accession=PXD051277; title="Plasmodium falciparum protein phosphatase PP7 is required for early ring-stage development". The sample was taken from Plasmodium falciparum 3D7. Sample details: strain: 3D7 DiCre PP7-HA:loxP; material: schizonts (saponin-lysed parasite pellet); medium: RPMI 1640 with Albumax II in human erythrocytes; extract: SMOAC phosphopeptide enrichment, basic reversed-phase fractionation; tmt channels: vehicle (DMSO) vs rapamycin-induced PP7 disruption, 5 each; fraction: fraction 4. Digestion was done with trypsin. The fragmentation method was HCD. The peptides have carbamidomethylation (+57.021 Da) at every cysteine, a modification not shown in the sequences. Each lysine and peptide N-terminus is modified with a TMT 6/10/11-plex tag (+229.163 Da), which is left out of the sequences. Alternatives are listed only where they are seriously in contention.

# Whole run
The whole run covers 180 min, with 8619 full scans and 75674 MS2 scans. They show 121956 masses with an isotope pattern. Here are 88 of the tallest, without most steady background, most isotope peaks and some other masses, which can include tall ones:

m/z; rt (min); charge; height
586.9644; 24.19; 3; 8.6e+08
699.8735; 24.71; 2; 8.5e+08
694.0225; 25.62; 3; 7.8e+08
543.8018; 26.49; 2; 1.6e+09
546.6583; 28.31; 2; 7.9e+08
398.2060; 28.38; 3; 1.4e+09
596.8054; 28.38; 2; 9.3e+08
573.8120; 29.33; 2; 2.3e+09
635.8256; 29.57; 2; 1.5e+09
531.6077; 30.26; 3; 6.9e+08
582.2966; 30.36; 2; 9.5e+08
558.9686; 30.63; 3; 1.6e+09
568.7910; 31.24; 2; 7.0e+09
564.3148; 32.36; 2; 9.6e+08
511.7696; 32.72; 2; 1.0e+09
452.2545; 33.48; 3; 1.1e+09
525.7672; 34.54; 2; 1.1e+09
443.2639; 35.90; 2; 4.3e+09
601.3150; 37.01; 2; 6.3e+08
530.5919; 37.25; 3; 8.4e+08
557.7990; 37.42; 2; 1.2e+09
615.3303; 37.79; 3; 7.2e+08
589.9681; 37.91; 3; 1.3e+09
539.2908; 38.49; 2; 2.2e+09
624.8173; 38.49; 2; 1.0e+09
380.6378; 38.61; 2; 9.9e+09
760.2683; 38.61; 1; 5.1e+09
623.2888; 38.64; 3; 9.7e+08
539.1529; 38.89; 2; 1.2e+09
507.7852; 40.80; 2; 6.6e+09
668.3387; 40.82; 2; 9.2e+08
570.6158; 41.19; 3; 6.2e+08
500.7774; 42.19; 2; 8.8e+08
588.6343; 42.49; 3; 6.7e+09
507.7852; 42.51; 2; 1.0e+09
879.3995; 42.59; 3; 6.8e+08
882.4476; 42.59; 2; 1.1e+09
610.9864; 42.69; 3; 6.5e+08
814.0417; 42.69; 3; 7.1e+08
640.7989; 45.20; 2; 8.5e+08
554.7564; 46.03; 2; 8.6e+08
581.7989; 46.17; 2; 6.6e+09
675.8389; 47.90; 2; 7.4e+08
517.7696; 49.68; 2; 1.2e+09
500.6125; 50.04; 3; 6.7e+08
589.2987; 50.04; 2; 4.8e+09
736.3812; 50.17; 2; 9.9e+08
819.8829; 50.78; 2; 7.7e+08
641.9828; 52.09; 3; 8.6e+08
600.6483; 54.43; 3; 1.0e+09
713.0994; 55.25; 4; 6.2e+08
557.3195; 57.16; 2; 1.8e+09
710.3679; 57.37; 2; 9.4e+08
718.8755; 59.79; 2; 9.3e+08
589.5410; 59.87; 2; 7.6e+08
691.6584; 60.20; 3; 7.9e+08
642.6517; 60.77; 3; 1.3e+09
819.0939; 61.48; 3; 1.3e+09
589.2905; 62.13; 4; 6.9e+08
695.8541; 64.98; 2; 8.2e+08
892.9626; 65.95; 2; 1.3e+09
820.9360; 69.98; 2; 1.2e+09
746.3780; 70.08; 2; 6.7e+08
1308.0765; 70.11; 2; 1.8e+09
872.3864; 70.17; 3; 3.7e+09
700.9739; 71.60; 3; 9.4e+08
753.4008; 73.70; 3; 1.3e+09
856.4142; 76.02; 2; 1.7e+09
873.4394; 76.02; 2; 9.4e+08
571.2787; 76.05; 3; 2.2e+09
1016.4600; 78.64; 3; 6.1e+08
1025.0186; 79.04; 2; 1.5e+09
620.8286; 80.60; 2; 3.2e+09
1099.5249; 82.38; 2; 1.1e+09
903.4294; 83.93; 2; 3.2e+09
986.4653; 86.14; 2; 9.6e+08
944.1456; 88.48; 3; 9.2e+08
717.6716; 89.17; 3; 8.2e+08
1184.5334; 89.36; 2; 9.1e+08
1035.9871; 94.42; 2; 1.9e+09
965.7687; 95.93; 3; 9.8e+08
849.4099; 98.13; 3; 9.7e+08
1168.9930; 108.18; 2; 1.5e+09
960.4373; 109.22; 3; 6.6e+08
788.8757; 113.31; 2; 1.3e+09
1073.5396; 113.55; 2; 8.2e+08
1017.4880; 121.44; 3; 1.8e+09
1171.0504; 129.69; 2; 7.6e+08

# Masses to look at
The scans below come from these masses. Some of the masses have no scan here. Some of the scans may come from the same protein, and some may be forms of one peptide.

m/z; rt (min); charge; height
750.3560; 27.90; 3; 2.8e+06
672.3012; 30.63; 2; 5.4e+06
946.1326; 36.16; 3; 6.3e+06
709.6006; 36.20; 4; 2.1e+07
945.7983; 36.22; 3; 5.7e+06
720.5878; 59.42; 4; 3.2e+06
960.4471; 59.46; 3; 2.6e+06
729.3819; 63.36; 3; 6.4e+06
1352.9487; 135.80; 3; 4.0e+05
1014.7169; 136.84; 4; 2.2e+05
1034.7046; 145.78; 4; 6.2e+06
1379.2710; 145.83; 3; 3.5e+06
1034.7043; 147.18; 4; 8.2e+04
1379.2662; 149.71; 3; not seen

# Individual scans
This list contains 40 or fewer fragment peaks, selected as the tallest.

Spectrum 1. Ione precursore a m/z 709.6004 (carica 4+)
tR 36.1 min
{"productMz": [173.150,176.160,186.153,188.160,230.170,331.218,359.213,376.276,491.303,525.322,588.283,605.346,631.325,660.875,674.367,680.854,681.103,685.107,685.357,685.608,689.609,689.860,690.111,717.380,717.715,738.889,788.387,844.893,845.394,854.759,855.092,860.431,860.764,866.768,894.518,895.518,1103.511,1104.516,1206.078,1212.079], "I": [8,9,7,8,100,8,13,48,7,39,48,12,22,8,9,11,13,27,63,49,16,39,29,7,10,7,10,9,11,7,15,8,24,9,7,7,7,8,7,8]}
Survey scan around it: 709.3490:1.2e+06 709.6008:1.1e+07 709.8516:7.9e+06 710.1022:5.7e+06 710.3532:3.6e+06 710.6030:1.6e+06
Ions assigned:
376.276,y1
491.303,y2
605.346,y3
525.322,y5++
845.394,y10++
788.387,y14+++
359.213,b1
588.283,b3
631.325,b7++
738.889,y9-H3PO4++
844.893,b11-H3PO4++
331.218,a1
685.107,parent-H3PO4++++
674.367,internal NDSK
230.170,tag ion
685.357,parent-H3PO4++++ M+1
685.608,parent-H3PO4++++ M+2
Call: ENDSKNDS(+79.97)ENDSKNDK, high
Protein: Uncharacterized protein (PF3D7_1014900, Q8IJP6)

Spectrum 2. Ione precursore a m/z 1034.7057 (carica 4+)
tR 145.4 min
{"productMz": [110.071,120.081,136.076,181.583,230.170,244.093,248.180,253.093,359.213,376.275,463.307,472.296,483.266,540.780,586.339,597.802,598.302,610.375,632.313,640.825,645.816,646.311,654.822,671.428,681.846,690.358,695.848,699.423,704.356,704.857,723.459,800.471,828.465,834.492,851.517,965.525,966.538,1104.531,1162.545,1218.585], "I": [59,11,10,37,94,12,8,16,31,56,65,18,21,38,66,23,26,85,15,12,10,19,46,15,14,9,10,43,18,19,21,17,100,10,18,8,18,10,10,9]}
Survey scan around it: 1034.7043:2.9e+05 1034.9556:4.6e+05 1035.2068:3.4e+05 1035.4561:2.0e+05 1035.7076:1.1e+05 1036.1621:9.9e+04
Ions assigned:
376.275,y1
463.307,y2
610.375,y3
723.459,y4
851.517,y5
966.538,y6
359.213,b1
472.296,b2
586.339,b3
699.423,b4
828.465,b5
965.525,b6
483.266,b6++
540.780,b7++
597.802,b8++
654.822,b9++
704.356,b10++
834.492,y5-NH3
645.816,b9-H2O++
646.311,b9-NH3++
695.848,b10-NH3++
671.428,a4
800.471,a5
244.093,internal DQ
253.093,internal HD
110.071,imm(H)
120.081,imm(F)
136.076,imm(Y)
230.170,tag ion
598.302,b8++ M+1
704.857,b10++ M+1
Call: ELNLEHDNNVLDEYNS(+79.97)RNS(+79.97)S(+79.97)DEIDQIFSK, very low; alternatively ELNLEHDNNVLDEY(+79.97)NS(+79.97)RNSS(+79.97)DEIDQIFSK, very low; alternatively ELNLEHDNNVLDEY(+79.97)NSRNS(+79.97)S(+79.97)DEIDQIFSK, very low; alternatively ELNLEHDNNVLDEY(+79.97)NS(+79.97)RNS(+79.97)SDEIDQIFSK, very low
Localization is not certain.
Protein: Uncharacterized protein (PF3D7_1014900, Q8IJP6)

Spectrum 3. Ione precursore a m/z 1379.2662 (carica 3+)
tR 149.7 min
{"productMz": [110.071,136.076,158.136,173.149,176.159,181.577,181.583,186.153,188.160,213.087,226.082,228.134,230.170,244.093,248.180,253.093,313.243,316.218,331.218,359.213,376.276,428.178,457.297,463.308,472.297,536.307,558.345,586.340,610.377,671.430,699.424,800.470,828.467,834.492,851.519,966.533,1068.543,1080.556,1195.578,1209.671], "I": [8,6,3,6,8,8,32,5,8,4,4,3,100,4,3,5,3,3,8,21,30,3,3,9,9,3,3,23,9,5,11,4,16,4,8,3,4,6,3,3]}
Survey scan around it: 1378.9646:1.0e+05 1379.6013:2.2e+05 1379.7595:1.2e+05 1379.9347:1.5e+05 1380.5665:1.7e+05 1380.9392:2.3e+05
Ions assigned:
376.276,y1
463.308,y2
610.377,y3
851.519,y5
359.213,b1
472.297,b2
586.340,b3
699.424,b4
828.467,b5
1080.556,b7
834.492,y5-NH3
331.218,a1
558.345,a3
671.430,a4
800.470,a5
228.134,internal LN
244.093,internal DQ
253.093,internal HD
110.071,imm(H)
136.076,imm(Y)
230.170,tag ion
Call: ELNLEHDNNVLDEYNS(+79.97)RNS(+79.97)S(+79.97)DEIDQIFSK, very low; alternatively ELNLEHDNNVLDEY(+79.97)NSRNS(+79.97)S(+79.97)DEIDQIFSK, very low; alternatively ELNLEHDNNVLDEY(+79.97)NS(+79.97)RNSS(+79.97)DEIDQIFSK, very low; alternatively ELNLEHDNNVLDEY(+79.97)NS(+79.97)RNS(+79.97)SDEIDQIFSK, very low
Localization is not certain.
Protein: Uncharacterized protein (PF3D7_1014900, Q8IJP6)

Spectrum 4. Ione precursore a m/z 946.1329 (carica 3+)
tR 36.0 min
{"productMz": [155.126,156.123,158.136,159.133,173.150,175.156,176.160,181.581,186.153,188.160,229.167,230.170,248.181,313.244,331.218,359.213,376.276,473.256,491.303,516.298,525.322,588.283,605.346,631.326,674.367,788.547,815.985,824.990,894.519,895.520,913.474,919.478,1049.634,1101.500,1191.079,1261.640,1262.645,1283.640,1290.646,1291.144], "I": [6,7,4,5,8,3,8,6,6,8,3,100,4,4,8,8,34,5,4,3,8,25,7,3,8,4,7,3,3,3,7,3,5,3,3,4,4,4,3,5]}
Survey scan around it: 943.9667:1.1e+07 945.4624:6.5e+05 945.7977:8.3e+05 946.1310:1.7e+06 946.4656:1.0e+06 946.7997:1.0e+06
Ions assigned:
376.276,y1
491.303,y2
605.346,y3
1049.634,y5
525.322,y5++
359.213,b1
473.256,b2
588.283,b3
1261.640,b7
631.326,b7++
331.218,a1
674.367,internal NDSK
230.170,tag ion
1262.645,b7 M+1
Call: ENDSKNDS(+79.97)ENDSKNDK at M+1, very high
Protein: Uncharacterized protein (PF3D7_1014900, Q8IJP6)

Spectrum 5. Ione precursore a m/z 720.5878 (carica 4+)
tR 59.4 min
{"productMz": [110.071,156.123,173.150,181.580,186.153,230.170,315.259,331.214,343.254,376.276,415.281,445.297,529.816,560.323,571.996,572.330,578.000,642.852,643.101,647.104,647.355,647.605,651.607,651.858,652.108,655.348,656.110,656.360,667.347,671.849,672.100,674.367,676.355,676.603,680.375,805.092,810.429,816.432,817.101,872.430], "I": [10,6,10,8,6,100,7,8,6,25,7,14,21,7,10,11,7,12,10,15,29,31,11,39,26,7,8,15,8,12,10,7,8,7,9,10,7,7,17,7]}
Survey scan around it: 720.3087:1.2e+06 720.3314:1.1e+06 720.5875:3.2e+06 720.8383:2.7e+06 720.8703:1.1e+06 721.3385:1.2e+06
Ions assigned:
376.276,y1
343.254,b1
415.281,b3++
529.816,b5++
445.297,y2-H3PO4
560.323,y3-H3PO4
674.367,y4-H3PO4
315.259,a1
230.170,tag ion
Call: IKENDS(+79.97)KNDS(+79.97)ENDS(+79.97)K, high
Protein: Uncharacterized protein (PF3D7_1014900, Q8IJP6)

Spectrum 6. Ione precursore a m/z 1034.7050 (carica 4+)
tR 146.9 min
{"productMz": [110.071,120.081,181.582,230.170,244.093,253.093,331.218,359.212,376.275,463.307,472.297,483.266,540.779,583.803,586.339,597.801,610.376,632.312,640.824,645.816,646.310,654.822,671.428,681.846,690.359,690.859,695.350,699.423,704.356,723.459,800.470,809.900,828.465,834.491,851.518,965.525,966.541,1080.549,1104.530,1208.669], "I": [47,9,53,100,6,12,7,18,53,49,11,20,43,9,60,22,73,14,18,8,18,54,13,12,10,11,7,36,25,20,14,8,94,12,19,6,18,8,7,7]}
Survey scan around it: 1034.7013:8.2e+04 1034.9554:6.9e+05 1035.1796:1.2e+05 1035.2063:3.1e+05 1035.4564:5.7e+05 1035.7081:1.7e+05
Ions assigned:
376.275,y1
463.307,y2
610.376,y3
723.459,y4
851.518,y5
966.541,y6
1208.669,y8
359.212,b1
472.297,b2
586.339,b3
699.423,b4
828.465,b5
965.525,b6
483.266,b6++
1080.549,b7
540.779,b7++
597.801,b8++
654.822,b9++
704.356,b10++
834.491,y5-NH3
645.816,b9-H2O++
646.310,b9-NH3++
695.350,b10-H2O++
809.900,b12-NH3++
331.218,a1
671.428,a4
800.470,a5
244.093,internal DQ
253.093,internal HD
110.071,imm(H)
120.081,imm(F)
230.170,tag ion
Call: ELNLEHDNNVLDEYNS(+79.97)RNS(+79.97)S(+79.97)DEIDQIFSK, very low; alternatively ELNLEHDNNVLDEY(+79.97)NS(+79.97)RNS(+79.97)SDEIDQIFSK, very low; alternatively ELNLEHDNNVLDEY(+79.97)NS(+79.97)RNSS(+79.97)DEIDQIFSK, very low; alternatively ELNLEHDNNVLDEY(+79.97)NSRNS(+79.97)S(+79.97)DEIDQIFSK, very low
Localization is not certain.
Protein: Uncharacterized protein (PF3D7_1014900, Q8IJP6)

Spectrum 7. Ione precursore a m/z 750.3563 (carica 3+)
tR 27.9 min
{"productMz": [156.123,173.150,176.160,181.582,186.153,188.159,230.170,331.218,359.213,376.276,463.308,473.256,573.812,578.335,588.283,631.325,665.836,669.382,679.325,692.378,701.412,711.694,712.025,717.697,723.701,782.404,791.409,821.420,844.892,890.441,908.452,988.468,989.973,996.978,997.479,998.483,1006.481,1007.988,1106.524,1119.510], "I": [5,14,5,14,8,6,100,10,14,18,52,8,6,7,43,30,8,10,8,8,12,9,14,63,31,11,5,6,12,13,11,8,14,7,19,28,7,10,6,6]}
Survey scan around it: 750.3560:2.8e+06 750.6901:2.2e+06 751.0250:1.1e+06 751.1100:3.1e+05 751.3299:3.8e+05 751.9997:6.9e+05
Against scan 1, the neutral mass is about 586.33 Da lighter. Shared peaks include that scan's b1, b3, b7++ and y1.
Ions assigned:
376.276,y1
463.308,y2
578.335,y3
692.378,y4
821.420,y5
359.213,b1
473.256,b2
588.283,b3
573.812,b6++
631.325,b7++
890.441,y6-H3PO4
1119.510,y8-H3PO4
782.404,y10-H3PO4++
665.836,b8-H3PO4++
844.892,b11-H3PO4++
331.218,a1
717.697,parent-H3PO4+++
230.170,tag ion
Call: ENDSKNDS(+79.97)ENDSK, very high
Protein: Uncharacterized protein (PF3D7_1014900, Q8IJP6)

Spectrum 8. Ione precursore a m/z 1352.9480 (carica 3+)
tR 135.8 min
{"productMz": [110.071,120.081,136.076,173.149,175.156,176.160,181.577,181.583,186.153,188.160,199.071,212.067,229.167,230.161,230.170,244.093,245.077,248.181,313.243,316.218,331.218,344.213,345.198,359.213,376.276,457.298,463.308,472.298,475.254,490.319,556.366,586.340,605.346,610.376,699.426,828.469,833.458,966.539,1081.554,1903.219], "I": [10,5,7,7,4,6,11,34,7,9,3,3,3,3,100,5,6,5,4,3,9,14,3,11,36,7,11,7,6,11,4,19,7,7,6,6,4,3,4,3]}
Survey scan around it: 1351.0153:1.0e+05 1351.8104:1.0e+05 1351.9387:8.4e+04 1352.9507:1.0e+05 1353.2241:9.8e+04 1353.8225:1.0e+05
Ions assigned:
376.276,y1
463.308,y2
610.376,y3
966.539,y6
359.213,b1
472.298,b2
586.340,b3
699.426,b4
828.469,b5
331.218,a1
110.071,imm(H)
120.081,imm(F)
136.076,imm(Y)
230.170,tag ion
Call: ELNLEHDNNVLDEYNSRNS(+79.97)S(+79.97)DEIDQIFSK at M+1, very low; alternatively ELNLEHDNNVLDEYNS(+79.97)RNSS(+79.97)DEIDQIFSK at M+1, very low; alternatively ELNLEHDNNVLDEYNS(+79.97)RNS(+79.97)SDEIDQIFSK at M+1, very low; alternatively ELNLEHDNNVLDEY(+79.97)NSRNSS(+79.97)DEIDQIFSK at M+1, very low
Localization is not certain.
Protein: Uncharacterized protein (PF3D7_1014900, Q8IJP6), if the peptide is right

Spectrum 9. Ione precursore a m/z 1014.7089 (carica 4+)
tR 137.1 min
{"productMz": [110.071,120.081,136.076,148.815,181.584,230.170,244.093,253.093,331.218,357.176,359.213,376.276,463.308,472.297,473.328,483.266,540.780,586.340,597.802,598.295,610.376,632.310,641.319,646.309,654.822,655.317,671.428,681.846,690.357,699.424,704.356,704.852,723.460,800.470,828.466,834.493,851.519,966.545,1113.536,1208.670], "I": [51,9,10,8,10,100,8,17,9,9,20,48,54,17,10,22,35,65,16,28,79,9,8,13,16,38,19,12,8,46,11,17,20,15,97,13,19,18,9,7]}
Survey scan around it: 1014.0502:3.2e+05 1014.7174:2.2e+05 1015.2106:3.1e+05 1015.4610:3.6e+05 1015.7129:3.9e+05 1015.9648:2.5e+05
Ions assigned:
376.276,y1
463.308,y2
610.376,y3
723.460,y4
851.519,y5
966.545,y6
1208.670,y8
359.213,b1
472.297,b2
586.340,b3
699.424,b4
828.466,b5
483.266,b6++
540.780,b7++
597.802,b8++
654.822,b9++
704.356,b10++
834.493,y5-NH3
646.309,b9-NH3++
331.218,a1
671.428,a4
800.470,a5
244.093,internal DQ
253.093,internal HD
357.176,internal NLE
110.071,imm(H)
120.081,imm(F)
136.076,imm(Y)
230.170,tag ion
704.852,b10++ M+1
Call: ELNLEHDNNVLDEYNS(+79.97)RNS(+79.97)SDEIDQIFSK, very low; alternatively ELNLEHDNNVLDEYNS(+79.97)RNSS(+79.97)DEIDQIFSK, very low; alternatively ELNLEHDNNVLDEYNSRNS(+79.97)S(+79.97)DEIDQIFSK, very low; alternatively ELNLEHDNNVLDEY(+79.97)NSRNS(+79.97)SDEIDQIFSK, very low
Localization is not certain.
Protein: Uncharacterized protein (PF3D7_1014900, Q8IJP6), if the peptide is right

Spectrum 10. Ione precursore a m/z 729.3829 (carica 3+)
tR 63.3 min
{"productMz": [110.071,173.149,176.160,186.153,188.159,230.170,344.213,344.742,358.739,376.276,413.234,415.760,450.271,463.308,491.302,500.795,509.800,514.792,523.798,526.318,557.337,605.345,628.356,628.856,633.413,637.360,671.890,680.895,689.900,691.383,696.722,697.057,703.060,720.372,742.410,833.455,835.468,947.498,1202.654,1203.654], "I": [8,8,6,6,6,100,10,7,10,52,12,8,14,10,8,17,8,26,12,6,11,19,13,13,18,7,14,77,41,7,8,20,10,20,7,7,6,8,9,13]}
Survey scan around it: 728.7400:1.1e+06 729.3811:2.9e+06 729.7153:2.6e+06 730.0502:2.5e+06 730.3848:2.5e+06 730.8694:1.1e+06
Ions assigned:
376.276,y1
491.302,y2
605.345,y3
720.372,y4
833.455,y5
947.498,y6
358.739,b2++
415.760,b3++
450.271,b4-H3PO4++
514.792,b5-H3PO4++
628.356,b7-H3PO4++
742.410,b9-H3PO4++
696.722,parent-H3PO4+++
230.170,tag ion
628.856,b7-H3PO4++ M+1
Call: KENS(+79.97)EINLDNDK, very high
Protein: Uncharacterized protein (PF3D7_1014900, Q8IJP6)

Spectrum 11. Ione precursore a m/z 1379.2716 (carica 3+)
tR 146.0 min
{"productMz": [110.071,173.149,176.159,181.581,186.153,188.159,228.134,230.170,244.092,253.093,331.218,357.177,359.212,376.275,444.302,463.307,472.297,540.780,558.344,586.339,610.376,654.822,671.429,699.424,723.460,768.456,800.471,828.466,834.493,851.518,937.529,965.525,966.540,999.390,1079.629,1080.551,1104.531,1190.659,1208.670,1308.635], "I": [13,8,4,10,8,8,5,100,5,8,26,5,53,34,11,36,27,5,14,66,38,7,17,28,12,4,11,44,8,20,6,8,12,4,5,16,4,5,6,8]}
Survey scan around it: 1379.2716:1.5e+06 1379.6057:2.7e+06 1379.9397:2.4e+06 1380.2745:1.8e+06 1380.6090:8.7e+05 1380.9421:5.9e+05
Ions assigned:
376.275,y1
463.307,y2
610.376,y3
723.460,y4
851.518,y5
966.540,y6
1079.629,y7
1208.670,y8
359.212,b1
472.297,b2
586.339,b3
699.424,b4
828.466,b5
965.525,b6
1080.551,b7
540.780,b7++
1308.635,b9
654.822,b9++
834.493,y5-NH3
1190.659,y8-H2O
331.218,a1
444.302,a2
558.344,a3
671.429,a4
800.471,a5
937.529,a6
228.134,internal LN
244.092,internal DQ
253.093,internal HD
357.177,internal NLE
110.071,imm(H)
230.170,tag ion
Call: ELNLEHDNNVLDEYNS(+79.97)RNS(+79.97)S(+79.97)DEIDQIFSK, very low; alternatively ELNLEHDNNVLDEY(+79.97)NS(+79.97)RNS(+79.97)SDEIDQIFSK, very low; alternatively ELNLEHDNNVLDEY(+79.97)NS(+79.97)RNSS(+79.97)DEIDQIFSK, very low; alternatively ELNLEHDNNVLDEY(+79.97)NSRNS(+79.97)S(+79.97)DEIDQIFSK, very low
Localization is not certain.
Protein: Uncharacterized protein (PF3D7_1014900, Q8IJP6)

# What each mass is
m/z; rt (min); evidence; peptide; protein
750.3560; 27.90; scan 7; ENDSKNDS(+79.97)ENDSK; Uncharacterized protein (Q8IJP6)
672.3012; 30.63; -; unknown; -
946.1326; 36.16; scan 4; ENDSKNDS(+79.97)ENDSKNDK at M+1; Uncharacterized protein (Q8IJP6)
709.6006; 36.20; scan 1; ENDSKNDS(+79.97)ENDSKNDK; Uncharacterized protein (Q8IJP6)
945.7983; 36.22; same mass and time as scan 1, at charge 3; ENDSKNDS(+79.97)ENDSKNDK; Uncharacterized protein (Q8IJP6)
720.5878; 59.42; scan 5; IKENDS(+79.97)KNDS(+79.97)ENDS(+79.97)K; Uncharacterized protein (Q8IJP6)
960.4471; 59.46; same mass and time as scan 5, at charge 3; IKENDS(+79.97)KNDS(+79.97)ENDS(+79.97)K; Uncharacterized protein (Q8IJP6)
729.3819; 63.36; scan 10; KENS(+79.97)EINLDNDK; Uncharacterized protein (Q8IJP6)
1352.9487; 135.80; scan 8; ELNLEHDNNVLDEYNSRNS(+79.97)S(+79.97)DEIDQIFSK at M+1 (only a guess); Uncharacterized protein (Q8IJP6), if the peptide is right
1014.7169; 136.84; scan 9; ELNLEHDNNVLDEYNS(+79.97)RNS(+79.97)SDEIDQIFSK (only a guess); Uncharacterized protein (Q8IJP6), if the peptide is right
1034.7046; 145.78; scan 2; ELNLEHDNNVLDEYNS(+79.97)RNS(+79.97)S(+79.97)DEIDQIFSK (site uncertain); Uncharacterized protein (Q8IJP6)
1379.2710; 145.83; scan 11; ELNLEHDNNVLDEYNS(+79.97)RNS(+79.97)S(+79.97)DEIDQIFSK (site uncertain); Uncharacterized protein (Q8IJP6)
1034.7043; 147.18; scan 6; ELNLEHDNNVLDEYNS(+79.97)RNS(+79.97)S(+79.97)DEIDQIFSK (site uncertain); Uncharacterized protein (Q8IJP6)
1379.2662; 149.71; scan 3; ELNLEHDNNVLDEYNS(+79.97)RNS(+79.97)S(+79.97)DEIDQIFSK (site uncertain); Uncharacterized protein (Q8IJP6)

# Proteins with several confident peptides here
- Scans 1, 2, 3, 4, 5, 6, 7, 10 and 11: 5 peptides of Uncharacterized protein (PF3D7_1014900, Q8IJP6). These scans cover residues 409-437, 457-468 and 478-495 of its 2279 residues. Scans 8 and 9 may belong here too.